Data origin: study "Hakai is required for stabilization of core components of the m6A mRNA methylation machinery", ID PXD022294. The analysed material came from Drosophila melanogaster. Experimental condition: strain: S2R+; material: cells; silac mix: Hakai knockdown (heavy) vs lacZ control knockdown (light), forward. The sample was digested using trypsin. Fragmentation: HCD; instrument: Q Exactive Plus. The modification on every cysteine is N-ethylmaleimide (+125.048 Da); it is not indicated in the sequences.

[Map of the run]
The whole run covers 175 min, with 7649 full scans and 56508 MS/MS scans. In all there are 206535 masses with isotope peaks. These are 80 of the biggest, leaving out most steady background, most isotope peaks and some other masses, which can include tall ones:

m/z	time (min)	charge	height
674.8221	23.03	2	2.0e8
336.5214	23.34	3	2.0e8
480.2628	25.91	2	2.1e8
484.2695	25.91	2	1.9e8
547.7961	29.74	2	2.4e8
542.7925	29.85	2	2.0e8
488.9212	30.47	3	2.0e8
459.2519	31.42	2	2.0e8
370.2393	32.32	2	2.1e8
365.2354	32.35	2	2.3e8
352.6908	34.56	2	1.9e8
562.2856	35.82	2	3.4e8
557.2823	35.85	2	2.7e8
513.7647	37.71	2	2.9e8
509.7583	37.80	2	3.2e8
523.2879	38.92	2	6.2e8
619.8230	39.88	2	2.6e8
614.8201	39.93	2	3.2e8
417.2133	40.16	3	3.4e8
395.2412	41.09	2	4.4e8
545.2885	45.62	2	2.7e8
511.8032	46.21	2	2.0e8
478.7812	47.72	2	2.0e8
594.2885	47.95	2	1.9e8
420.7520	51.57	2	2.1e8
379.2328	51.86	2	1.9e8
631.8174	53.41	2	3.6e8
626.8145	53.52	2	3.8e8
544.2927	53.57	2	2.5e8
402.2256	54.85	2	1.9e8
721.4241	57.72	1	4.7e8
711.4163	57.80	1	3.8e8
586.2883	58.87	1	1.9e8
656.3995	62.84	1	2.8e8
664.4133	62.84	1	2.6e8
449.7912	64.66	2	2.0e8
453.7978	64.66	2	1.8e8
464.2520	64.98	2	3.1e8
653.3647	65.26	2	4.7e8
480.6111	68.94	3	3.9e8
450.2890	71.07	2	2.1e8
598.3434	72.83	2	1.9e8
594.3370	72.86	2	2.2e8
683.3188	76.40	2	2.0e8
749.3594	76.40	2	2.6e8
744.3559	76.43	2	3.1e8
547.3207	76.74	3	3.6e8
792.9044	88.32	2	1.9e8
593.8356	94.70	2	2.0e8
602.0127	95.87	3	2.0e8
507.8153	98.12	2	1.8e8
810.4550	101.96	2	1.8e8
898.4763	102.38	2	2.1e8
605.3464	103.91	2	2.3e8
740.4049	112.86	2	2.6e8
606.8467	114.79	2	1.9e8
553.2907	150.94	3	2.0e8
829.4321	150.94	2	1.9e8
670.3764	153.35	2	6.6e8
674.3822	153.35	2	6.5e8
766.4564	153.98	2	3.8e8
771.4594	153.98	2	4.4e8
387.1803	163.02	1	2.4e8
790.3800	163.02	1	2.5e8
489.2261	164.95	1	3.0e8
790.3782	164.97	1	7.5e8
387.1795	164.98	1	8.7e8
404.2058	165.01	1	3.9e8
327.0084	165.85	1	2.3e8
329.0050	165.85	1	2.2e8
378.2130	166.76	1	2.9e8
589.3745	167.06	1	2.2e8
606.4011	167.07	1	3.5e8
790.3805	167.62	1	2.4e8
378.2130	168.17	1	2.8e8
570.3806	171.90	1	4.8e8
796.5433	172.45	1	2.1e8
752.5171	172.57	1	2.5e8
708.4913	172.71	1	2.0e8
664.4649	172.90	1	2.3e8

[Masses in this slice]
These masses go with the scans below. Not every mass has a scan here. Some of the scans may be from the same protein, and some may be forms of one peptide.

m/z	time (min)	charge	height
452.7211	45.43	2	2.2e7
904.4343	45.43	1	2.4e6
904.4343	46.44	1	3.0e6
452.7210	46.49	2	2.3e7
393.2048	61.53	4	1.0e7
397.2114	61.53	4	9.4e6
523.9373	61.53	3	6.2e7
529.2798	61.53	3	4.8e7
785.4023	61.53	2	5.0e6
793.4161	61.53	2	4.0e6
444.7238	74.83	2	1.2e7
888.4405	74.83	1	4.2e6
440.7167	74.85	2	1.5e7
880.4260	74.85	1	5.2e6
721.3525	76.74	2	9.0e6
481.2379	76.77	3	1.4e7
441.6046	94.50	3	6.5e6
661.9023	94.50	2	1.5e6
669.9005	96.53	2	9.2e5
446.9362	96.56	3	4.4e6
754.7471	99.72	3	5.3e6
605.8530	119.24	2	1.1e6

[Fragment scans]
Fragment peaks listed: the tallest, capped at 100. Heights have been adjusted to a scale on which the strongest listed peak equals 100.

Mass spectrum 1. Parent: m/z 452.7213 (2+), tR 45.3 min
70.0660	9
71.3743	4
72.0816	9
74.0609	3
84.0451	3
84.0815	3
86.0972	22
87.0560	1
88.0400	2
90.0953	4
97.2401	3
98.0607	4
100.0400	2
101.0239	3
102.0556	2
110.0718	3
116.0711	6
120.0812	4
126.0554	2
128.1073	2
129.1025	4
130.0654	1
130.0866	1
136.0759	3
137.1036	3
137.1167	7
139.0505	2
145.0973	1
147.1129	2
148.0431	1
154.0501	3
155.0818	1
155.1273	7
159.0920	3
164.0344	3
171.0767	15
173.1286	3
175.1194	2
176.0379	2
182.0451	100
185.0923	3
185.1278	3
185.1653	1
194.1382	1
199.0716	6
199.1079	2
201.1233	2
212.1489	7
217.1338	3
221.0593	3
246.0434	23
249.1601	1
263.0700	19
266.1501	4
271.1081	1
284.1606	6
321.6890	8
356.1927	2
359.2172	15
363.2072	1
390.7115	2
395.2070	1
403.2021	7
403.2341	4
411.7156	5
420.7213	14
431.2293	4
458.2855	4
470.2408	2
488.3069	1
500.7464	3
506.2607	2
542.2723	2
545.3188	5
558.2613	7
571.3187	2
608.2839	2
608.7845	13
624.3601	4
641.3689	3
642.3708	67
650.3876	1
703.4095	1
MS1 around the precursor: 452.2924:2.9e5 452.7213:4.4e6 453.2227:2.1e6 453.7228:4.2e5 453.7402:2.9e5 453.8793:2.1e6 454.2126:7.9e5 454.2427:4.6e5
Top candidate: DM(ox)PSVFGK(+8)
Confidence: very high
From: AT21416p (Past1, Q8T8W3)
Peak identities: 642.3708 (y6), 263.0700 (b2), 359.2172 (y3), 420.7213 (parent-CH4SO^2), 70.0660 (imm P), 72.0816 (imm V), 321.6890 (y6^2), 137.1167 (y1-H2O), 155.1273 (y1), 212.1489 (y2), 284.1606 (internal-PSV), 199.0716 (b2-CH4SO), 545.3188 (y5), 431.2293 (internal-PSVF), 266.1501 (internal-PSV-H2O), 624.3601 (y6-H2O), 458.2855 (y4), 120.0812 (imm F), 88.0400 (a1), 395.2070 (y7^2), 194.1382 (y2-H2O), 363.2072 (y7-CH4SO^2)

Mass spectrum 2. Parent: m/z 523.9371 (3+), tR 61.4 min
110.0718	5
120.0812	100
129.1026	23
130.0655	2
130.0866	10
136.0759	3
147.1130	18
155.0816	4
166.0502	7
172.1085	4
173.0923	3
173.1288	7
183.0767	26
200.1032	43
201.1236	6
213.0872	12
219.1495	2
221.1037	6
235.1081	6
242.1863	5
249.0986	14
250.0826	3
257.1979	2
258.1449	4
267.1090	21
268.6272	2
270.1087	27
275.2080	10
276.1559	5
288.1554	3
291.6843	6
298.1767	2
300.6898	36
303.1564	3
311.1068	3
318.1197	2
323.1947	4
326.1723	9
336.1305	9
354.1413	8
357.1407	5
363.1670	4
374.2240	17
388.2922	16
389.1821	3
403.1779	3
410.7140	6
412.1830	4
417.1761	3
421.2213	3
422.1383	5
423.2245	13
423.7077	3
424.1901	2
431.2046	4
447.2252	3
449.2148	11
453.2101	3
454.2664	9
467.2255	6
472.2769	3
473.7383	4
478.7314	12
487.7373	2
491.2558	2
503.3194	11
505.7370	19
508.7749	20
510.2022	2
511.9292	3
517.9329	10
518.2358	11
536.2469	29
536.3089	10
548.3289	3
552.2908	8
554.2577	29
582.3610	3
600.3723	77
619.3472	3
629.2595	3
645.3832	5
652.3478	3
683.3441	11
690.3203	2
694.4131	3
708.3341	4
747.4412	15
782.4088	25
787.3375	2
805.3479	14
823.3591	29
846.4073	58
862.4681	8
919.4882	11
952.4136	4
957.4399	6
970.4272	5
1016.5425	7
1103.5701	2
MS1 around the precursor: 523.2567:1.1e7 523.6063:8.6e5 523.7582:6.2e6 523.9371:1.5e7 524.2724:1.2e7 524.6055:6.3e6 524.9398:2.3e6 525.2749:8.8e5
Top candidate: EHSISPGDFPDIKK
Confidence: very high
From: AT21416p (Past1, Q8T8W3)
Peak identities: 120.0812 (imm F), 600.3723 (y5), 300.6898 (y5^2), 554.2577 (b5), 536.2469 (b5-H2O), 823.3591 (b8), 270.1087 (internal-PGD), 129.1026 (y1-H2O), 267.1090 (b2), 508.7749 (y9^2), 147.1130 (y1), 374.2240 (y6^2), 388.2922 (y3), 747.4412 (y6), 805.3479 (b8-H2O), 249.0986 (b2-H2O), 423.2245 (y7-NH3^2), 213.0872 (internal-PD), 449.2148 (b4-H2O), 919.4882 (y8), 503.3194 (y4), 517.9329 (parent-H2O^3), 130.0866 (y1-NH3), 275.2080 (y2), 336.1305 (b3-H2O), 454.2664 (internal-PDIK), 326.1723 (internal-PDI), 862.4681 (y7), 354.1413 (b3), 552.2908 (y10^2), 1016.5425 (y9), 173.1288 (internal-SI-CO), 201.1236 (internal-SI), 467.2255 (b4), 291.6843 (y5-H2O^2), 970.4272 (b9), 357.1407 (internal-SPGD), 242.1863 (internal-IK), 110.0718 (imm H), 155.0816 (internal-PG), 708.3341 (b7), 412.1830 (b8^2), 952.4136 (b9-H2O), 288.1554 (internal-SIS), 582.3610 (y5-H2O), 652.3478 (y12^2), 417.1761 (internal-PGDF), 403.1779 (b8-H2O^2), 629.2595 (internal-PGDFPD), 1103.5701 (y10), 268.6272 (b5-H2O^2), 690.3203 (b7-H2O), 257.1979 (y2-H2O), 298.1767 (internal-ISP)
Looks chimeric with: AQYM(ox)IFEK [z=2] - 200.1032 (b2), 276.1559 (y2), 363.1670 (b3), 510.2022 (b4), 536.3089 (y4), 683.3441 (y5), 846.4073 (y6)

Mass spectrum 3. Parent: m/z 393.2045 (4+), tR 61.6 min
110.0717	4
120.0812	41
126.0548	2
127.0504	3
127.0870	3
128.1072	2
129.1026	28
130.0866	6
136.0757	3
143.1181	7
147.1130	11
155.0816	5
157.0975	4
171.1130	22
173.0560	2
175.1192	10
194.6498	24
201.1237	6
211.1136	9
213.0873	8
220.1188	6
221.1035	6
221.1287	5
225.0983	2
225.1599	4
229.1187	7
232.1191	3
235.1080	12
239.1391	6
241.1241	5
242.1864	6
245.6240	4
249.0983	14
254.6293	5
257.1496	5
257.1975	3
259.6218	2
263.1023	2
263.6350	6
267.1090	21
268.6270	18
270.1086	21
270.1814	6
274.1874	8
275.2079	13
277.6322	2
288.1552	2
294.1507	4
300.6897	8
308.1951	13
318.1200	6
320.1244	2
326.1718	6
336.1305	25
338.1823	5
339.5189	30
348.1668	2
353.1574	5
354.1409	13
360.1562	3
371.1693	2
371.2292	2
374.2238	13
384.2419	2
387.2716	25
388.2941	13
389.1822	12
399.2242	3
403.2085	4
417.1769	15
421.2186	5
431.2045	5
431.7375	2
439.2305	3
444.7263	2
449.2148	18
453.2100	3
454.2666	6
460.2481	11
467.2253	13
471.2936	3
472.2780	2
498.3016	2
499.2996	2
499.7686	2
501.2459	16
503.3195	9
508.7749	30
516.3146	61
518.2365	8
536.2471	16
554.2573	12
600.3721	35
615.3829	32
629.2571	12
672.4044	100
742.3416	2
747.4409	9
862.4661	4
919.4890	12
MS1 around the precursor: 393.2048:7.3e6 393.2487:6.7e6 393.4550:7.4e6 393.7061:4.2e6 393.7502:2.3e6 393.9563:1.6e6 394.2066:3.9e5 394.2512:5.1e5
Same neutral mass as scan 2, in a different charge state and at about the same time. The peaks in common include that scan's y4, y5, y5^2, y6, y6^2, y7, y8 and y9^2.
Top candidate: EHSISPGDFPDIKK
Confidence: very high
From: AT21416p (Past1, Q8T8W3)
Peak identities: 120.0812 (imm F), 600.3721 (y5), 508.7749 (y9^2), 339.5189 (y9^3), 129.1026 (y1-H2O), 336.1305 (b3-H2O), 194.6498 (y3^2), 267.1090 (b2), 270.1086 (internal-PGD), 268.6270 (b5-H2O^2), 449.2148 (b4-H2O), 536.2471 (b5-H2O), 417.1769 (internal-PGDF), 249.0983 (b2-H2O), 275.2079 (y2), 374.2238 (y6^2), 354.1409 (b3), 467.2253 (b4), 388.2941 (y3), 235.1080 (internal-DF-CO), 919.4890 (y8), 554.2573 (b5), 629.2571 (internal-PGDFPD), 460.2481 (y8^2), 147.1130 (y1), 747.4409 (y6), 503.3195 (y4), 213.0873 (internal-PD), 300.6897 (y5^2), 229.1187 (internal-DI), 201.1237 (internal-SI), 130.0866 (y1-NH3), 242.1864 (internal-IK), 326.1718 (internal-PDI), 454.2666 (internal-PDIK), 155.0816 (internal-PG), 338.1823 (internal-HSI), 110.0717 (imm H), 862.4661 (y7), 439.2305 (a4), 127.0870 (internal-PG-CO), 360.1562 (internal-DFP), 257.1975 (y2-H2O), 320.1244 (internal-GDF), 499.7686 (y9-H2O^2), 288.1552 (internal-SIS), 173.0560 (internal-GD), 277.6322 (b5^2), 431.7375 (y7^2), 263.1023 (internal-DF), 225.0983 (internal-HS)
Looks chimeric with: LGVEIVR [z=2] - 171.1130 (b2), 175.1192 (y1), 270.1814 (b3), 274.1874 (y2), 387.2716 (y3), 399.2242 (b4), 516.3146 (y4), 615.3829 (y5), 672.4044 (y6)

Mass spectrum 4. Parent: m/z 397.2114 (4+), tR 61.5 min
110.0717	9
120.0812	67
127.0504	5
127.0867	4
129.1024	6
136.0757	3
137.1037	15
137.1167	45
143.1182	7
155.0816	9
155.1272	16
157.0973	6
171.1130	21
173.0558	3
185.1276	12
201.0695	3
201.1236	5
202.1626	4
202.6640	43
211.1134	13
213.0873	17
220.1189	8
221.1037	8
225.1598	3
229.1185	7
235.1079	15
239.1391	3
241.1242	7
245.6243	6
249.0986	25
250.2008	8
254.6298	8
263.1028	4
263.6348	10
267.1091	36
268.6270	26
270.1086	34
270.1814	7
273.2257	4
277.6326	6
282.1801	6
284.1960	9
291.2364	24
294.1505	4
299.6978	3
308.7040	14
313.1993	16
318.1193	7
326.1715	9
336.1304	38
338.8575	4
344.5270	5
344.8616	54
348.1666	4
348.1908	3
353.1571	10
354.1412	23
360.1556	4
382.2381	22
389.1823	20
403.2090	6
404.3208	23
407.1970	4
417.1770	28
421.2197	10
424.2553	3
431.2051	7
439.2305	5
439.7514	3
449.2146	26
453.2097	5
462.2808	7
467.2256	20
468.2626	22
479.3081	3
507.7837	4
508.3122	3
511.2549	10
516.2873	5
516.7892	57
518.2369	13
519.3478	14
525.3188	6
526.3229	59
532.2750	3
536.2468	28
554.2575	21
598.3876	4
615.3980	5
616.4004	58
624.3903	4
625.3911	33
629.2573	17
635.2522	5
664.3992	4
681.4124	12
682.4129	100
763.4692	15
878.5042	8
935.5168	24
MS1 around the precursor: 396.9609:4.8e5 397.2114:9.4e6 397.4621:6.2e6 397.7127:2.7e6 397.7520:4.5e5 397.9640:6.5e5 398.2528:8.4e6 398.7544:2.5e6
Against scan 2, the neutral mass is about 16.03 Da heavier. Recurring here: that scan's b2, b3, b4 and b5. Moved by the same mass, divided by the ion's charge: scan 2's y2 to 291.2364, y3 to 404.3208, y4 to 519.3478, y5 to 616.4004, y5^2 to 308.7040.
Top candidate: EHSISPGDFPDIK(+8)K(+8)
Confidence: very high
From: AT21416p (Past1, Q8T8W3)
Peak identities: 120.0812 (imm F), 616.4004 (y5), 516.7892 (y9^2), 344.8616 (y9^3), 137.1167 (y1-H2O), 202.6640 (y3^2), 336.1304 (b3-H2O), 267.1091 (b2), 270.1086 (internal-PGD), 536.2468 (b5-H2O), 417.1770 (internal-PGDF), 268.6270 (b5-H2O^2), 449.2146 (b4-H2O), 249.0986 (b2-H2O), 291.2364 (y2), 935.5168 (y8), 354.1412 (b3), 404.3208 (y3), 468.2626 (y8^2), 382.2381 (y6^2), 554.2575 (b5), 467.2256 (b4), 213.0873 (internal-PD), 629.2573 (internal-PGDFPD), 155.1272 (y1), 235.1079 (internal-DF-CO), 763.4692 (y6), 519.3478 (y4), 308.7040 (y5^2), 326.1715 (internal-PDI), 155.0816 (internal-PG), 110.0717 (imm H), 878.5042 (y7), 250.2008 (internal-IK(+8)), 462.2808 (internal-PDIK(+8)), 229.1185 (internal-DI), 277.6326 (b5^2), 201.1236 (internal-SI), 439.2305 (a4), 263.1028 (internal-DF), 598.3876 (y5-H2O), 273.2257 (y2-H2O), 127.0867 (internal-PG-CO), 360.1556 (internal-DFP), 507.7837 (y9-H2O^2), 299.6978 (y5-H2O^2), 173.0558 (internal-GD), 439.7514 (y7^2)

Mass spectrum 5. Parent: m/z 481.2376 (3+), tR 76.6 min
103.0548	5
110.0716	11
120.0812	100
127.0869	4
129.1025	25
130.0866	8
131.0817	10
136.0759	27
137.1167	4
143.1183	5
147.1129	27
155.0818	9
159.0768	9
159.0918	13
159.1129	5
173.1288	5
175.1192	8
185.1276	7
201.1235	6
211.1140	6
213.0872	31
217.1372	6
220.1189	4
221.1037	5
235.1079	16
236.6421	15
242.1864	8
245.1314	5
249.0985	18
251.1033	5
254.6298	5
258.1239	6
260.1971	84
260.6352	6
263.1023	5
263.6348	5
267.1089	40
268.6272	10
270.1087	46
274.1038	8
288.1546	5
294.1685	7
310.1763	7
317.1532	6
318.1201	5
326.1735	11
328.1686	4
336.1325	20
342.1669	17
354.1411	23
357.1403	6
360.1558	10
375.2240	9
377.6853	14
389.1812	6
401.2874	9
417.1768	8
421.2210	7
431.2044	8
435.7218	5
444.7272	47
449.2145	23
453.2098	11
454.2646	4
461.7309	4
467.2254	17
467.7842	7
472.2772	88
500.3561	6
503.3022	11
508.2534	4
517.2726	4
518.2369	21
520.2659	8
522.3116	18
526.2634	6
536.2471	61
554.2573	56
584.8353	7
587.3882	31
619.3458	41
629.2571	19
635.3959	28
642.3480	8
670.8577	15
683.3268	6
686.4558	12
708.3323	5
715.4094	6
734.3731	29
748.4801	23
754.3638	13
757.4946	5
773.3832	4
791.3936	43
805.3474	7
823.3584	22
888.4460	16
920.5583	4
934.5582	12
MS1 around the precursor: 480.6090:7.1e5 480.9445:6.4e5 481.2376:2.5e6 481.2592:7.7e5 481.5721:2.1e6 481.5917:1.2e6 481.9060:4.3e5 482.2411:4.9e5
Against scan 3, this peptide measures about 128.10 Da lighter. Shared peaks include that scan's b2, b3, b4, b5 and y1. Shifted by that mass, divided by the ion's charge: scan 3's y3 to 260.1971 (y2 here), y4 to 375.2240 (y3 here), y5 to 472.2772 (y4 here), y5^2 to 236.6421 (y4^2 here), y6 to 619.3458 (y5 here).
Top candidate: EHSISPGDFPDIK
Confidence: very high
From: AT21416p (Past1, Q8T8W3)
Peak identities: 120.0812 (imm F), 472.2772 (y4), 260.1971 (y2), 536.2471 (b5-H2O), 554.2573 (b5), 444.7272 (y8^2), 270.1087 (internal-PGD), 791.3936 (y7), 619.3458 (y5), 267.1089 (b2), 213.0872 (internal-PD), 734.3731 (y6), 147.1129 (y1), 129.1025 (y1-H2O), 449.2145 (b4-H2O), 354.1411 (b3), 823.3584 (b8), 336.1325 (b3-H2O), 629.2571 (internal-PGDFPD), 249.0985 (b2-H2O), 467.2254 (b4), 235.1079 (internal-DF-CO), 888.4460 (y8), 236.6421 (y4^2), 326.1735 (internal-PDI), 110.0716 (imm H), 268.6272 (b5-H2O^2), 360.1558 (internal-DFP), 375.2240 (y3), 155.0818 (internal-PG), 242.1864 (y2-H2O), 417.1768 (internal-PGDF), 130.0866 (y1-NH3), 310.1763 (y5^2), 805.3474 (b8-H2O), 201.1235 (internal-SI), 357.1403 (internal-SPGD), 317.1532 (b6-H2O^2), 526.2634 (a5), 708.3323 (b7), 173.1288 (internal-SI-CO), 288.1546 (internal-SIS), 435.7218 (y8-H2O^2), 263.1023 (internal-DF), 127.0869 (internal-PG-CO), 773.3832 (y7-H2O), 454.2646 (y4-H2O)

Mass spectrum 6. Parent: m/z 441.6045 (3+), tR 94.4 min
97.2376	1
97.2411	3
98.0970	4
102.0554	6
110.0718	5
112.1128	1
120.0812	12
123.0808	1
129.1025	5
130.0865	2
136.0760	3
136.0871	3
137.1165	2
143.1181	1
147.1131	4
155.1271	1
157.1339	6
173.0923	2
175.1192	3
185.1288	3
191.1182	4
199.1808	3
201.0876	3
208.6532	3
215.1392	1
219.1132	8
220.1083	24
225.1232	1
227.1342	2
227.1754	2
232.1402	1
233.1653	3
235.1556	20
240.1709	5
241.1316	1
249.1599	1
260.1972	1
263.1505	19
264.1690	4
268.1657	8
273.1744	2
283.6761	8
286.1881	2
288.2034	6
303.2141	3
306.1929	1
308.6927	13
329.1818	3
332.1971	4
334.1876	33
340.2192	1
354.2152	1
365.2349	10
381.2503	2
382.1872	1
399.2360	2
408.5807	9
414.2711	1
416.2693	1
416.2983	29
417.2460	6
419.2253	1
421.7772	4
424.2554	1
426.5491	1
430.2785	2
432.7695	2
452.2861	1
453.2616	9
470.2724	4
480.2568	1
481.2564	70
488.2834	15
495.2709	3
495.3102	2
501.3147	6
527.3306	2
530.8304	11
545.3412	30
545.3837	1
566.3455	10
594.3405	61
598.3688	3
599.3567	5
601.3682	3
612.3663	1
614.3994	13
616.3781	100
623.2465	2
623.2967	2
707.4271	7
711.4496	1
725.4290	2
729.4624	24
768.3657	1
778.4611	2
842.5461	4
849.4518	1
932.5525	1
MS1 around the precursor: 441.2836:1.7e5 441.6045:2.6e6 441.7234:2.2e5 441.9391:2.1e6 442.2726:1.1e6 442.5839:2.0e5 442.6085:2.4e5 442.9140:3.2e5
Top candidate: (+26)-VHAFIIAELRK
Confidence: high
From: AT21416p (Past1, Q8T8W3)
Peak identities: 616.3781 (y5), 481.2564 (b4), 594.3405 (b5), 334.1876 (b3), 545.3412 (y4), 416.2983 (y3), 729.4624 (y6), 235.1556 (a2), 263.1505 (b2), 308.6927 (y5^2), 120.0812 (imm F), 530.8304 (y9^2), 566.3455 (a5), 365.2349 (y6^2), 453.2616 (a4), 219.1132 (internal-AF), 707.4271 (b6), 102.0554 (imm E), 157.1339 (internal-IA-CO), 599.3567 (y10^2), 110.0718 (imm H), 129.1025 (y1-H2O), 332.1971 (internal-AFI), 191.1182 (internal-AF-CO), 147.1131 (y1), 264.1690 (y4-H2O^2), 470.2724 (internal-AELR), 842.5461 (y7), 98.0970 (a1), 421.7772 (y7^2), 199.1808 (internal-II-CO), 598.3688 (y5-H2O), 185.1288 (internal-IA), 208.6532 (y3^2), 201.0876 (internal-AE), 303.2141 (y2), 173.0923 (internal-AE-CO), 130.0865 (y1-NH3), 527.3306 (y4-H2O), 399.2360 (internal-ELR), 273.1744 (y4^2), 495.3102 (y8^2), 778.4611 (b7), 227.1754 (internal-II), 286.1881 (y2-NH3), 241.1316 (b4^2), 306.1929 (a3), 354.2152 (b6^2), 711.4496 (y6-H2O)

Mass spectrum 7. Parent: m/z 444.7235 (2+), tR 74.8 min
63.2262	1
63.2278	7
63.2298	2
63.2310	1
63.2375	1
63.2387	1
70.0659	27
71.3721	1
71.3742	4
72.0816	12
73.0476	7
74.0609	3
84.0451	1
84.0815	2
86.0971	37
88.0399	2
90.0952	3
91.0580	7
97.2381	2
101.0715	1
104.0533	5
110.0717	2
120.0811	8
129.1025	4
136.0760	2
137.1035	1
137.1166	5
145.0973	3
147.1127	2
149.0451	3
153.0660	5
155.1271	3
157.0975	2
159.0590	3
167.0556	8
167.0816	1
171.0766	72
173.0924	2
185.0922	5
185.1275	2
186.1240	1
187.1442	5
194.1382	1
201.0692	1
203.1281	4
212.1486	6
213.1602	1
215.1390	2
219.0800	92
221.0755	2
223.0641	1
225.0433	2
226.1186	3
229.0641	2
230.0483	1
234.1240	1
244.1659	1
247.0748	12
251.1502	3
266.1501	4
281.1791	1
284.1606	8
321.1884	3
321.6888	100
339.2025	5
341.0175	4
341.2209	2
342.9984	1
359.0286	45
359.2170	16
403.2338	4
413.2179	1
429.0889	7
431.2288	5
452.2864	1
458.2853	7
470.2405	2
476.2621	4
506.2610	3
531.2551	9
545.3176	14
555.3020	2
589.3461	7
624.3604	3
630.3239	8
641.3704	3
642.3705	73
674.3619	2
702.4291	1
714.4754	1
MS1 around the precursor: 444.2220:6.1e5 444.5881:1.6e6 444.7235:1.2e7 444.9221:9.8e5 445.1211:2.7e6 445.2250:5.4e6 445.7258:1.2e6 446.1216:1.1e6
Compared with scan 1, this peptide measures about 16.00 Da lighter. The peaks in common include that scan's y1, y2, y3, y4, y5, y6 and y6^2. Moved by the same mass: that scan's b2 to 247.0748.
Top candidate: DMPSVFGK(+8)
Confidence: very high
From: AT21416p (Past1, Q8T8W3)
Peak identities: 321.6888 (y6^2), 219.0800 (a2), 642.3705 (y6), 70.0659 (imm P), 359.2170 (y3), 545.3176 (y5), 72.0816 (imm V), 247.0748 (b2), 284.1606 (internal-PSV), 120.0811 (imm F), 458.2853 (y4), 212.1486 (y2), 185.0922 (internal-PS), 104.0533 (imm M), 431.2288 (internal-PSVF), 137.1166 (y1-H2O), 266.1501 (internal-PSV-H2O), 624.3604 (y6-H2O), 155.1271 (y1), 88.0399 (a1), 229.0641 (b2-H2O), 157.0975 (internal-PS-CO), 194.1382 (y2-H2O), 167.0816 (internal-PS-H2O)

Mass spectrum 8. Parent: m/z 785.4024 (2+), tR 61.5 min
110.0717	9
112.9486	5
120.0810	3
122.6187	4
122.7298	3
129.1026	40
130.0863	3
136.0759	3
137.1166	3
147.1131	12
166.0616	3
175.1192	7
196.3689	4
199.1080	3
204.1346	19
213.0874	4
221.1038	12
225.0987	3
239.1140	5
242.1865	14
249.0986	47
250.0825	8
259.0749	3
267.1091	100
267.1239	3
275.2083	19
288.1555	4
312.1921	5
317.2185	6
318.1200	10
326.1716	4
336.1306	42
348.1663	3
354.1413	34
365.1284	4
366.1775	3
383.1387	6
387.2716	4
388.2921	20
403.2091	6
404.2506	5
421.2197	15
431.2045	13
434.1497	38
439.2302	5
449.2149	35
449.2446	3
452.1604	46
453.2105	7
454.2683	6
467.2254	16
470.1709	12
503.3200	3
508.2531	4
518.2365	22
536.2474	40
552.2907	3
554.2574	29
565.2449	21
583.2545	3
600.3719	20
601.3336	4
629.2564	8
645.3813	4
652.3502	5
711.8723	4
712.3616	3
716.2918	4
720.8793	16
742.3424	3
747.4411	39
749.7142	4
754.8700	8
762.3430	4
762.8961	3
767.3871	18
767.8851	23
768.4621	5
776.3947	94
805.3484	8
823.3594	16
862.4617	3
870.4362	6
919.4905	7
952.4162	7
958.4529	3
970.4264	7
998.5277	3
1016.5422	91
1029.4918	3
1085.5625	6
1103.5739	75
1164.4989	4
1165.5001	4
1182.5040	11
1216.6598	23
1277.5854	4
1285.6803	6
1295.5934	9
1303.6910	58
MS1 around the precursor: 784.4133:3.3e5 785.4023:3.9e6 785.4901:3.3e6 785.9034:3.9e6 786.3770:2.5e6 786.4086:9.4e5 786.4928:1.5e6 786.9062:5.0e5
Same neutral mass as scan 2, at another charge and at about the same time. The peaks in common include that scan's y5, y6, y7, y8, y9, y10, y10^2 and y12^2.
Top candidate: EHSISPGDFPDIKK
Confidence: very high
From: AT21416p (Past1, Q8T8W3)
Peak identities: 267.1091 (b2), 776.3947 (parent-H2O^2), 1016.5422 (y9), 1103.5739 (y10), 1303.6910 (y12), 249.0986 (b2-H2O), 336.1306 (b3-H2O), 129.1026 (y1-H2O), 536.2474 (b5-H2O), 747.4411 (y6), 449.2149 (b4-H2O), 354.1413 (b3), 554.2574 (b5), 1216.6598 (y11), 388.2921 (y3), 600.3719 (y5), 275.2083 (y2), 720.8793 (y13^2), 467.2254 (b4), 823.3594 (b8), 242.1865 (internal-IK), 147.1131 (y1), 1182.5040 (b11), 1295.5934 (b12), 110.0717 (imm H), 805.3484 (b8-H2O), 629.2564 (internal-PGDFPD), 970.4264 (b9), 919.4905 (y8), 952.4162 (b9-H2O), 1285.6803 (y12-H2O), 1085.5625 (y10-H2O), 454.2683 (internal-PDIK), 439.2302 (a4), 239.1140 (a2), 652.3502 (y12^2), 1165.5001 (b11-H2O iso1), 326.1716 (internal-PDI), 213.0874 (internal-PD), 711.8723 (y13-H2O^2), 288.1555 (internal-SIS), 1277.5854 (b12-H2O), 1164.4989 (b11-H2O), 120.0810 (imm F), 130.0863 (y1-NH3), 503.3200 (y4), 712.3616 (y13-NH3^2), 225.0987 (internal-HS), 862.4617 (y7), 998.5277 (y9-H2O), 552.2907 (y10^2)

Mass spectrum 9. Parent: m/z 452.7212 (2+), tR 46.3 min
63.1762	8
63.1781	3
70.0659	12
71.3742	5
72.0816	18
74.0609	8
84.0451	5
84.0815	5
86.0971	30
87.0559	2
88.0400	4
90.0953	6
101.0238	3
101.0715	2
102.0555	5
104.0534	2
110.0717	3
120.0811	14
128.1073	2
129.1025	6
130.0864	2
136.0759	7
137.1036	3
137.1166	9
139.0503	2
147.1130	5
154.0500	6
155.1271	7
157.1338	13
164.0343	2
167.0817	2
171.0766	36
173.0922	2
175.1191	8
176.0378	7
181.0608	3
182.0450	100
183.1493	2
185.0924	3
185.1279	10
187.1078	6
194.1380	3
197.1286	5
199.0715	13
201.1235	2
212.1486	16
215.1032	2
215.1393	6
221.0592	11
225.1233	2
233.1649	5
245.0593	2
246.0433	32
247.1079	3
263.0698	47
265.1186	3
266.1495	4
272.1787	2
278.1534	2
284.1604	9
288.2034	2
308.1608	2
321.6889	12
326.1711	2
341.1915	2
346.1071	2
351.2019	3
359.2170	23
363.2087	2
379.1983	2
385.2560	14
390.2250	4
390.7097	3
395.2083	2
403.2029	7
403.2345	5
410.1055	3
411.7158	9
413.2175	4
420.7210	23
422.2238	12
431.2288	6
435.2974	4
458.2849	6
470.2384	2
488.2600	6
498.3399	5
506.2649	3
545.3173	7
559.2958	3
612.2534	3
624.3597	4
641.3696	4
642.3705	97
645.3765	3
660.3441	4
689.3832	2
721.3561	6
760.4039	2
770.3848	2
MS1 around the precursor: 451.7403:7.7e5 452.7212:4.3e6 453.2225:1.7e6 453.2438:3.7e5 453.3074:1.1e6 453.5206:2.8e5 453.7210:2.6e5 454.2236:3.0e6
Same precursor as scan 1. The peaks in common include that scan's y1, y2, y3, y4, y5, y6, y6^2 and y7^2.
Top candidate: DM(ox)PSVFGK(+8)
Confidence: very high
From: AT21416p (Past1, Q8T8W3)
Peak identities: 642.3705 (y6), 263.0698 (b2), 359.2170 (y3), 420.7210 (parent-CH4SO^2), 72.0816 (imm V), 212.1486 (y2), 120.0811 (imm F), 199.0715 (b2-CH4SO), 321.6889 (y6^2), 70.0659 (imm P), 137.1166 (y1-H2O), 284.1604 (internal-PSV), 155.1271 (y1), 545.3173 (y5), 458.2849 (y4), 431.2288 (internal-PSVF), 266.1495 (internal-PSV-H2O), 624.3597 (y6-H2O), 88.0400 (a1), 194.1380 (y2-H2O), 104.0534 (imm M), 363.2087 (y7-CH4SO^2), 395.2083 (y7^2), 245.0593 (b2-H2O)

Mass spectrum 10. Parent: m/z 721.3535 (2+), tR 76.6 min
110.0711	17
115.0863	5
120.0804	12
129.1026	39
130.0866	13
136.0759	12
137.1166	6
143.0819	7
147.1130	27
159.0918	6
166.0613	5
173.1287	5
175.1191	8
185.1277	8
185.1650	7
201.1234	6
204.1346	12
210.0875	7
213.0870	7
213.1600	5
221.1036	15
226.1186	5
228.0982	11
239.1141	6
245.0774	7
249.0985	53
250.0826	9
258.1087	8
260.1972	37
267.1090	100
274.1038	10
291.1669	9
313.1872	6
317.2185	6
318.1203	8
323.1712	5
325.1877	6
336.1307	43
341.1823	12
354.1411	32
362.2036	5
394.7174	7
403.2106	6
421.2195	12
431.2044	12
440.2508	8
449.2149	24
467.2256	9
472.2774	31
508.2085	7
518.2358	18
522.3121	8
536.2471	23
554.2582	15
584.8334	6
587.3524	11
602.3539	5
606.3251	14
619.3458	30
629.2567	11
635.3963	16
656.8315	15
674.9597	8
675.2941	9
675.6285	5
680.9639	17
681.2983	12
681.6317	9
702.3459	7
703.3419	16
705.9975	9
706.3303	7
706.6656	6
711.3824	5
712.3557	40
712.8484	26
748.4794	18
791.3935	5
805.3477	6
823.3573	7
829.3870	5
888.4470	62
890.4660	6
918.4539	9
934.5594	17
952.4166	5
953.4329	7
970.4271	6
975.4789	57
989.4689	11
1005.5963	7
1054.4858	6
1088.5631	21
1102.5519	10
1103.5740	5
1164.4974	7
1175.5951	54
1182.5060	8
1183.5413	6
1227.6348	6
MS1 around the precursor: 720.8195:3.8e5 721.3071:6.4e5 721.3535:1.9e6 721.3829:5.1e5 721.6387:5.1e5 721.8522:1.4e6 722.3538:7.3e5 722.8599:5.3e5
The same neutral mass as scan 5, in a different charge state and at about the same time. The peaks in common include that scan's b5, b8, y1, y2, y4, y5, y7 and y8.
Top candidate: EHSISPGDFPDIK
Confidence: very high
From: AT21416p (Past1, Q8T8W3)
Peak identities: 267.1090 (b2), 888.4470 (y8), 975.4789 (y9), 1175.5951 (y11), 249.0985 (b2-H2O), 336.1307 (b3-H2O), 129.1026 (y1-H2O), 260.1972 (y2), 354.1411 (b3), 472.2774 (y4), 619.3458 (y5), 147.1130 (y1), 449.2149 (b4-H2O), 536.2471 (b5-H2O), 1088.5631 (y10), 110.0711 (imm H), 554.2582 (b5), 656.8315 (y12^2), 130.0866 (y1-NH3), 120.0804 (imm F), 629.2567 (internal-PGDFPD), 467.2256 (b4), 1182.5060 (b11), 213.0870 (internal-PD), 823.3573 (b8), 1164.4974 (b11-H2O), 805.3477 (b8-H2O), 201.1234 (internal-SI), 970.4271 (b9), 239.1141 (a2), 952.4166 (b9-H2O), 791.3935 (y7), 173.1287 (internal-SI-CO)

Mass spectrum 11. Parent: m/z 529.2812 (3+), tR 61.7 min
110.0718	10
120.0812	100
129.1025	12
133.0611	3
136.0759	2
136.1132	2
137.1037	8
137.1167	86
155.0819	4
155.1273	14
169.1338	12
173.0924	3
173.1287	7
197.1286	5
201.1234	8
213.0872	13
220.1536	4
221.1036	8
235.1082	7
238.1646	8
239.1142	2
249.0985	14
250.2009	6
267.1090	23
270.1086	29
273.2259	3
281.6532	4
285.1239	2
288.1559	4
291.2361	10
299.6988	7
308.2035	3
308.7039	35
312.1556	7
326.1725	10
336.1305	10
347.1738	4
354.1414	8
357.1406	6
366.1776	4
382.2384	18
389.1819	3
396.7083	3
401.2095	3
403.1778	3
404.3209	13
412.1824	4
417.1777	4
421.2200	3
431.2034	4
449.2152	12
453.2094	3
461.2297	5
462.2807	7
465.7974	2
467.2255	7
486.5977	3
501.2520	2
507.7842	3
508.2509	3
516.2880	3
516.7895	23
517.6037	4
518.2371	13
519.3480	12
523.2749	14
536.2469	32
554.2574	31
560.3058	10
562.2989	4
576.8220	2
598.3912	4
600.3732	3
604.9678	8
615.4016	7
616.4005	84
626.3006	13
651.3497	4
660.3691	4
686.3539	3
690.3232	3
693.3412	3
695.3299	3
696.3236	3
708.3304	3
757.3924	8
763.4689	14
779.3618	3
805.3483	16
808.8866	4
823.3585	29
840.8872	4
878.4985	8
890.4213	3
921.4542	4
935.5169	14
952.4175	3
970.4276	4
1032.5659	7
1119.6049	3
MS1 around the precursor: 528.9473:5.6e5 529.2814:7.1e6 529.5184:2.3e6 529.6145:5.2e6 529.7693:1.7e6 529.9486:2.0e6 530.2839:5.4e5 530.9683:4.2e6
The same neutral mass as scan 4, in a different charge state and at about the same time. Shared peaks include that scan's y4, y5, y5^2, y6, y6^2, y7, y8 and y9^2.
Top candidate: EHSISPGDFPDIK(+8)K(+8)
Confidence: very high
From: AT21416p (Past1, Q8T8W3)
Peak identities: 120.0812 (imm F), 137.1167 (y1-H2O), 616.4005 (y5), 308.7039 (y5^2), 536.2469 (b5-H2O), 554.2574 (b5), 270.1086 (internal-PGD), 823.3585 (b8), 516.7895 (y9^2), 267.1090 (b2), 382.2384 (y6^2), 805.3483 (b8-H2O), 763.4689 (y6), 249.0985 (b2-H2O), 935.5169 (y8), 155.1273 (y1), 523.2749 (parent-H2O^3), 213.0872 (internal-PD), 404.3209 (y3), 519.3480 (y4), 449.2152 (b4-H2O), 291.2361 (y2), 110.0718 (imm H), 326.1725 (internal-PDI), 560.3058 (y10^2), 336.1305 (b3-H2O), 354.1414 (b3), 878.4985 (y7), 201.1234 (internal-SI), 462.2807 (internal-PDIK(+8)), 299.6988 (y5-H2O^2), 467.2255 (b4), 173.1287 (internal-SI-CO), 1032.5659 (y9), 357.1406 (internal-SPGD), 250.2009 (internal-IK(+8)), 660.3691 (y12^2), 598.3912 (y5-H2O), 155.0819 (internal-PG), 412.1824 (b8^2), 970.4276 (b9), 417.1777 (internal-PGDF), 288.1559 (internal-SIS), 507.7842 (y9-H2O^2), 952.4175 (b9-H2O), 1119.6049 (y10), 708.3304 (b7), 690.3232 (b7-H2O), 273.2259 (y2-H2O), 403.1778 (b8-H2O^2), 239.1142 (a2)

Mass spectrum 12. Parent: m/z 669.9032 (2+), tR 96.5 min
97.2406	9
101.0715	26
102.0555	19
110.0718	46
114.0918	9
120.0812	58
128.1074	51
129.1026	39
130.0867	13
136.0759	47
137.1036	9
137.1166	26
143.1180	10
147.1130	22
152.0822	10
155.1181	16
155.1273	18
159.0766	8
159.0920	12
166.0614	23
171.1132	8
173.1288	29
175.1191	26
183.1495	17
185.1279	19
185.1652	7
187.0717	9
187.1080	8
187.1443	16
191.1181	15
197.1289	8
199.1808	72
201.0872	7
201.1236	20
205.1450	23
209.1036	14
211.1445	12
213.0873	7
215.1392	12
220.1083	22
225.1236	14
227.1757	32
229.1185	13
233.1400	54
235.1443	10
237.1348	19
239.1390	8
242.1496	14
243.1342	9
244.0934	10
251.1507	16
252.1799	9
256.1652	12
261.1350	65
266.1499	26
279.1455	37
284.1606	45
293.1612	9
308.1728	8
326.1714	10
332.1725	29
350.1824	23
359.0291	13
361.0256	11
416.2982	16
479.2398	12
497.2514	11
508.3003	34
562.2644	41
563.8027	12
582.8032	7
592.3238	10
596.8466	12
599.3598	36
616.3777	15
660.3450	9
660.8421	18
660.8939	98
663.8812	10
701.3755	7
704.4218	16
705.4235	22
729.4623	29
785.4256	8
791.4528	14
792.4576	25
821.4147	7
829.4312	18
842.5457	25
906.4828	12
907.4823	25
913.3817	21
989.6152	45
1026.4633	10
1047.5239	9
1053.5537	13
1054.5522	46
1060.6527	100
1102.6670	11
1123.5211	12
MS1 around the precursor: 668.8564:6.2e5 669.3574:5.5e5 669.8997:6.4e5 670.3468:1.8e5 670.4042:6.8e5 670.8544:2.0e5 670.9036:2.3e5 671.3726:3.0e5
Compared with scan 6, the neutral mass is about 16.00 Da heavier. Shared peaks include that scan's y1, y3, y5, y6, y7 and y10^2. Shifted by that mass: that scan's b2 to 279.1455, b3 to 350.1824, b4 to 497.2514.
Top candidate: (ac)-VHAFIIAELRK
Confidence: moderate
From: AT21416p (Past1, Q8T8W3), if the peptide is right
Peak identities: 1060.6527 (y9), 660.8939 (parent-H2O^2), 261.1350 (b2-H2O), 120.0812 (imm F), 110.0718 (imm H), 989.6152 (y8), 129.1026 (y1-H2O), 279.1455 (b2), 599.3598 (y10^2), 729.4623 (y6), 332.1725 (b3-H2O), 842.5457 (y7), 350.1824 (b3), 147.1130 (y1), 102.0555 (imm E), 416.2982 (y3), 251.1507 (a2), 616.3777 (y5), 130.0867 (y1-NH3), 596.8466 (b10^2), 479.2398 (b4-H2O), 497.2514 (b4), 592.3238 (b5-H2O), 114.0918 (a1)

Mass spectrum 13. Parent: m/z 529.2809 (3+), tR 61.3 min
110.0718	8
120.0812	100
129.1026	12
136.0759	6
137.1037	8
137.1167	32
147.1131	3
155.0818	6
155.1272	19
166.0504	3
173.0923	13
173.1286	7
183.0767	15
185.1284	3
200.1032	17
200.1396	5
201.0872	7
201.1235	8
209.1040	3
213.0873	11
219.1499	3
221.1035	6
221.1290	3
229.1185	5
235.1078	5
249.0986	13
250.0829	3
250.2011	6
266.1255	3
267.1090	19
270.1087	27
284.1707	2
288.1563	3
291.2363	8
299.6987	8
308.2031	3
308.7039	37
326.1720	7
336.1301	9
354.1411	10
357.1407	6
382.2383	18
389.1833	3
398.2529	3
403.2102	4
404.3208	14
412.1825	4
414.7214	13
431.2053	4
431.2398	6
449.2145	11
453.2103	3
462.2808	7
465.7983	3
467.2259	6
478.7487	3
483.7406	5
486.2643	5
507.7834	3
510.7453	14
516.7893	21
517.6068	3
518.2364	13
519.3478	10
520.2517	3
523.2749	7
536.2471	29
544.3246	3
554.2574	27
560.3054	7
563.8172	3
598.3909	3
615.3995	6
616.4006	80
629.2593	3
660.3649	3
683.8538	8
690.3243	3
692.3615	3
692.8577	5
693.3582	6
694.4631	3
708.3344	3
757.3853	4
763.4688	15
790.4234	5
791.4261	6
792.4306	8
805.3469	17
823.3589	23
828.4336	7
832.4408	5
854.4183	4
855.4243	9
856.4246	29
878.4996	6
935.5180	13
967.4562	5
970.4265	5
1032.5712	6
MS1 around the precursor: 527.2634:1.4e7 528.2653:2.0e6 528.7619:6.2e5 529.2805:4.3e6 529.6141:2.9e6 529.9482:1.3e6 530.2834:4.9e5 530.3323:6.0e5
The same precursor as scan 11 and at about the same time. Recurring here: that scan's y6, y6^2, y7, y8, y9, y9^2, y10^2 and y12^2.
Top candidate: EHSISPGDFPDIK(+8)K(+8)
Confidence: very high
From: AT21416p (Past1, Q8T8W3)
Peak identities: 120.0812 (imm F), 616.4006 (y5), 308.7039 (y5^2), 137.1167 (y1-H2O), 536.2471 (b5-H2O), 270.1087 (internal-PGD), 554.2574 (b5), 823.3589 (b8), 516.7893 (y9^2), 267.1090 (b2), 155.1272 (y1), 382.2383 (y6^2), 805.3469 (b8-H2O), 763.4688 (y6), 404.3208 (y3), 249.0986 (b2-H2O), 935.5180 (y8), 213.0873 (internal-PD), 449.2145 (b4-H2O), 519.3478 (y4), 354.1411 (b3), 336.1301 (b3-H2O), 291.2363 (y2), 299.6987 (y5-H2O^2), 110.0718 (imm H), 201.1235 (internal-SI), 560.3054 (y10^2), 326.1720 (internal-PDI), 462.2808 (internal-PDIK(+8)), 173.1286 (internal-SI-CO), 523.2749 (parent-H2O^3), 357.1407 (internal-SPGD), 467.2259 (b4), 878.4996 (y7), 1032.5712 (y9), 155.0818 (internal-PG), 250.2011 (internal-IK(+8)), 431.2398 (y7-NH3^2), 486.2643 (y13^3), 970.4265 (b9), 229.1185 (internal-DI), 412.1825 (b8^2), 708.3344 (b7), 598.3909 (y5-H2O), 629.2593 (internal-PGDFPD), 660.3649 (y12^2), 288.1563 (internal-SIS), 690.3243 (b7-H2O), 507.7834 (y9-H2O^2)

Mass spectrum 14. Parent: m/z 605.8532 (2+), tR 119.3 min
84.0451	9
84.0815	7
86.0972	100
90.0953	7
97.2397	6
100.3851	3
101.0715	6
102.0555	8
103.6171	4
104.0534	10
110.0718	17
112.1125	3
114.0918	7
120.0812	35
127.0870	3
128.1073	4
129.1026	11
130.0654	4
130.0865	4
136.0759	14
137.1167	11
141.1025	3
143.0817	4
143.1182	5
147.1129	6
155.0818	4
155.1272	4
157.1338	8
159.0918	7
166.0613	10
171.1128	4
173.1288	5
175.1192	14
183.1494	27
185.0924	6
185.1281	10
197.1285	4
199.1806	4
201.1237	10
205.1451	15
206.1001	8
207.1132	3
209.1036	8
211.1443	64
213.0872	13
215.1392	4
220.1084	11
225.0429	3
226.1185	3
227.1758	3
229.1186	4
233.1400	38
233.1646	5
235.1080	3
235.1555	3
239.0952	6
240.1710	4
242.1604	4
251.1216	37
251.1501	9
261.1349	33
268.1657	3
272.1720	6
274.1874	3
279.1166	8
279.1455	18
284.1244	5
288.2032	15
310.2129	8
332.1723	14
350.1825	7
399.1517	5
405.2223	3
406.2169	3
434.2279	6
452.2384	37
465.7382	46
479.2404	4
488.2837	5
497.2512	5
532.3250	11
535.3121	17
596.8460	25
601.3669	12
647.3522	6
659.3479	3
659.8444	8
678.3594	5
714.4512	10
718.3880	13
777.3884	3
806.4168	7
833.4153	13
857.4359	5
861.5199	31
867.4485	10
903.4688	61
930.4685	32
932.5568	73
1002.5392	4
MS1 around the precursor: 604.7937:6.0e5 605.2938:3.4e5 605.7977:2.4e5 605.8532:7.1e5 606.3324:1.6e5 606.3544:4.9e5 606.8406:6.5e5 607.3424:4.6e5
Top candidate: (ac)-VHAFIIAELR
Confidence: moderate
From: AT21416p (Past1, Q8T8W3), if the peptide is right
Peak identities: 86.0972 (imm L/I), 932.5568 (y8), 120.0812 (imm F), 261.1349 (b2-H2O), 861.5199 (y7), 596.8460 (parent-H2O^2), 279.1455 (b2), 110.0718 (imm H), 535.3121 (y9^2), 288.2032 (y2), 175.1192 (y1), 332.1723 (b3-H2O), 601.3669 (y5), 714.4512 (y6), 251.1501 (a2), 84.0451 (imm E-H2O), 102.0555 (imm E), 350.1825 (b3), 114.0918 (a1), 488.2837 (y4), 497.2512 (b4), 479.2404 (b4-H2O)

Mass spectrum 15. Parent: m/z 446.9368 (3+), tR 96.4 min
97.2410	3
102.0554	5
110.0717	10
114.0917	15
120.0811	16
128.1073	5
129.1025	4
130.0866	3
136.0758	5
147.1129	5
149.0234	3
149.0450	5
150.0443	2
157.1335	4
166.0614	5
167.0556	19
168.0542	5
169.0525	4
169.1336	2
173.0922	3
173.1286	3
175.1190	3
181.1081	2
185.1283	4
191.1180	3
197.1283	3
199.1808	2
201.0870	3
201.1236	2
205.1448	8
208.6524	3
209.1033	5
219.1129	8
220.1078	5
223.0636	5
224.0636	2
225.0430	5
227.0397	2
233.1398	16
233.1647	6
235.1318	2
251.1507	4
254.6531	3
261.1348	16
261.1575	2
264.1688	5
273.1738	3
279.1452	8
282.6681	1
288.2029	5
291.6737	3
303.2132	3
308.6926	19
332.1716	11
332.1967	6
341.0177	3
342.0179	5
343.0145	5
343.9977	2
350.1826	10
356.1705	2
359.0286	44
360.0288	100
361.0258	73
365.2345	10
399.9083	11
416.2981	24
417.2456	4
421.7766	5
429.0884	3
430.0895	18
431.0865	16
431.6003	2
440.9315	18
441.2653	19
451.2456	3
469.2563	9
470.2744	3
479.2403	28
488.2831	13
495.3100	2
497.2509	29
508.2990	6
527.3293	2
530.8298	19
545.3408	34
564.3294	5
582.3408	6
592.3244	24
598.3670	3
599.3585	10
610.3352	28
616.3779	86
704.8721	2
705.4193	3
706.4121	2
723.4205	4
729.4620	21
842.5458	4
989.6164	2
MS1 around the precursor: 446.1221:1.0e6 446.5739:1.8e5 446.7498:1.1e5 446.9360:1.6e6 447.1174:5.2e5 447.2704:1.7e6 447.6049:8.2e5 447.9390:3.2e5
Compared with scan 6, this peptide measures about 16.00 Da heavier. The peaks in common include that scan's y5^2, y6, y6^2, y7, y7^2, y8^2, y9^2 and y10^2. Moved by the same mass: that scan's b2 to 279.1452, b3 to 350.1826, b4 to 497.2509, b5 to 610.3352, b6 to 723.4205.
Top candidate: (ac)-VHAFIIAELRK
Confidence: high
From: AT21416p (Past1, Q8T8W3)
Peak identities: 616.3779 (y5), 545.3408 (y4), 497.2509 (b4), 479.2403 (b4-H2O), 610.3352 (b5), 416.2981 (y3), 592.3244 (b5-H2O), 729.4620 (y6), 530.8298 (y9^2), 308.6926 (y5^2), 441.2653 (parent-H2O^3 iso1), 440.9315 (parent-H2O^3), 120.0811 (imm F), 261.1348 (b2-H2O), 114.0917 (a1), 332.1716 (b3-H2O), 399.9083 (y10^3), 599.3585 (y10^2), 350.1826 (b3), 110.0717 (imm H), 365.2345 (y6^2), 469.2563 (a4), 279.1452 (b2), 219.1129 (internal-AF), 582.3408 (a5), 233.1647 (internal-FI-CO), 332.1967 (internal-AFI), 147.1129 (y1), 421.7766 (y7^2), 102.0554 (imm E), 264.1688 (y4-H2O^2), 209.1033 (internal-HA), 842.5458 (y7), 251.1507 (a2), 129.1025 (y1-H2O), 723.4205 (b6), 157.1335 (internal-IA-CO), 185.1283 (internal-IA), 191.1180 (internal-AF-CO), 470.2744 (internal-AELR), 130.0866 (y1-NH3), 208.6524 (y3^2), 273.1738 (y4^2), 173.0922 (internal-AE-CO), 303.2132 (y2), 598.3670 (y5-H2O), 201.0870 (internal-AE), 989.6164 (y8), 356.1705 (internal-HAF), 261.1575 (internal-FI), 495.3100 (y8^2), 527.3293 (y4-H2O), 181.1081 (internal-HA-CO)

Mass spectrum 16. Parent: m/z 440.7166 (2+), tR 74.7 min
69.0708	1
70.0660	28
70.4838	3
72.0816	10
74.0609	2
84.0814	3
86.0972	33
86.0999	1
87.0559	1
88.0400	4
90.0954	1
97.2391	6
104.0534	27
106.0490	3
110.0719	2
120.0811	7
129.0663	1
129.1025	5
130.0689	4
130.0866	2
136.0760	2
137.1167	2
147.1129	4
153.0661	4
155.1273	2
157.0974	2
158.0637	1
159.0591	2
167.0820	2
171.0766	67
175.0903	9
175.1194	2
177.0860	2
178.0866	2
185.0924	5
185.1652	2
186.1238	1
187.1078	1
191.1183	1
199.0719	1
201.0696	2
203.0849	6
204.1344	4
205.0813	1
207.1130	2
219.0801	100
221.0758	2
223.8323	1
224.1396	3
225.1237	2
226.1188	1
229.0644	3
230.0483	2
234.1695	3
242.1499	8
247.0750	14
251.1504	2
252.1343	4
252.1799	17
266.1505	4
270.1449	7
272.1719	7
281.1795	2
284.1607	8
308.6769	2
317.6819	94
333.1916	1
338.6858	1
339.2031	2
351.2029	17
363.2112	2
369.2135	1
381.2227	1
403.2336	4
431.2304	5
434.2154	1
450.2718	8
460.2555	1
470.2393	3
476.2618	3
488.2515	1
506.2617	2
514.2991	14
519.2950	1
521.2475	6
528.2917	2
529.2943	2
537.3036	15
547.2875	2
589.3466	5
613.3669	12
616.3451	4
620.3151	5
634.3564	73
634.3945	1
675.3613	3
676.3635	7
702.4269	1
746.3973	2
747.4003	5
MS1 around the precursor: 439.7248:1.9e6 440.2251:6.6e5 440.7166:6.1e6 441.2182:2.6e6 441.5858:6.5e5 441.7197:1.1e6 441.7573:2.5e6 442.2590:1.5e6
Relative to scan 7, the neutral mass is about 8.01 Da lighter. Shared peaks include that scan's b2. Moved by the same mass: that scan's y1 to 147.1129, y2 to 204.1344, y3 to 351.2029, y4 to 450.2718, y5 to 537.3036.
Top candidate: DMPSVFGK
Confidence: very high
From: AT21416p (Past1, Q8T8W3)
Peak identities: 219.0801 (a2), 317.6819 (y6^2), 634.3564 (y6), 70.0660 (imm P), 104.0534 (imm M), 351.2029 (y3), 537.3036 (y5), 247.0750 (b2), 72.0816 (imm V), 284.1607 (internal-PSV), 450.2718 (y4), 120.0811 (imm F), 185.0924 (internal-PS), 431.2304 (internal-PSVF), 129.1025 (y1-H2O), 616.3451 (y6-H2O), 147.1129 (y1), 266.1505 (internal-PSV-H2O), 204.1344 (y2), 88.0400 (a1), 229.0644 (b2-H2O), 84.0814 (imm K-NH3), 308.6769 (y6-H2O^2), 130.0866 (y1-NH3), 167.0820 (internal-PS-H2O), 157.0974 (internal-PS-CO), 519.2950 (y5-H2O), 488.2515 (internal-PSVFG), 333.1916 (y3-H2O), 187.1078 (y2-NH3), 186.1238 (y2-H2O)

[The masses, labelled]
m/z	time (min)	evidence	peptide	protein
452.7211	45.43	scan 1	DM(ox)PSVFGK(+8)	Past1
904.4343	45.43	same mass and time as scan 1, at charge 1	DM(ox)PSVFGK(+8)	Past1
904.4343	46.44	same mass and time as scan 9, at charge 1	DM(ox)PSVFGK(+8)	Past1
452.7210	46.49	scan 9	DM(ox)PSVFGK(+8)	Past1
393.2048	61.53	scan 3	EHSISPGDFPDIKK	Past1
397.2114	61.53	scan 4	EHSISPGDFPDIK(+8)K(+8)	Past1
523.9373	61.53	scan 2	EHSISPGDFPDIKK	Past1
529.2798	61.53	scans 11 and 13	EHSISPGDFPDIK(+8)K(+8)	Past1
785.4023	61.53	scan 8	EHSISPGDFPDIKK	Past1
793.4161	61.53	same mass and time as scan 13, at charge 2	EHSISPGDFPDIK(+8)K(+8)	Past1
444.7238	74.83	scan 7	DMPSVFGK(+8)	Past1
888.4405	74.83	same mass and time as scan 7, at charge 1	DMPSVFGK(+8)	Past1
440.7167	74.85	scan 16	DMPSVFGK	Past1
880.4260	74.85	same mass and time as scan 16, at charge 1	DMPSVFGK	Past1
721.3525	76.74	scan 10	EHSISPGDFPDIK	Past1
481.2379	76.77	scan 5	EHSISPGDFPDIK	Past1
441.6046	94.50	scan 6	(+26)-VHAFIIAELRK	Past1
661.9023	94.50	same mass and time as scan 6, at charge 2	(+26)-VHAFIIAELRK	Past1
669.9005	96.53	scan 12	(ac)-VHAFIIAELRK (uncertain)	Past1, if the peptide is right
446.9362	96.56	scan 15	(ac)-VHAFIIAELRK	Past1
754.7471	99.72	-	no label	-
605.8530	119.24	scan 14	(ac)-VHAFIIAELR (uncertain)	Past1, if the peptide is right

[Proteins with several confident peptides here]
- Scans 1, 2, 3, 4, 5, 6, 7, 8, 9, 10, 11, 13, 15 and 16: 4 peptides of AT21416p (Past1, Q8T8W3). These scans cover residues 309-327 and 348-361 of its 540 residues. Scans 12 and 14 may belong here too.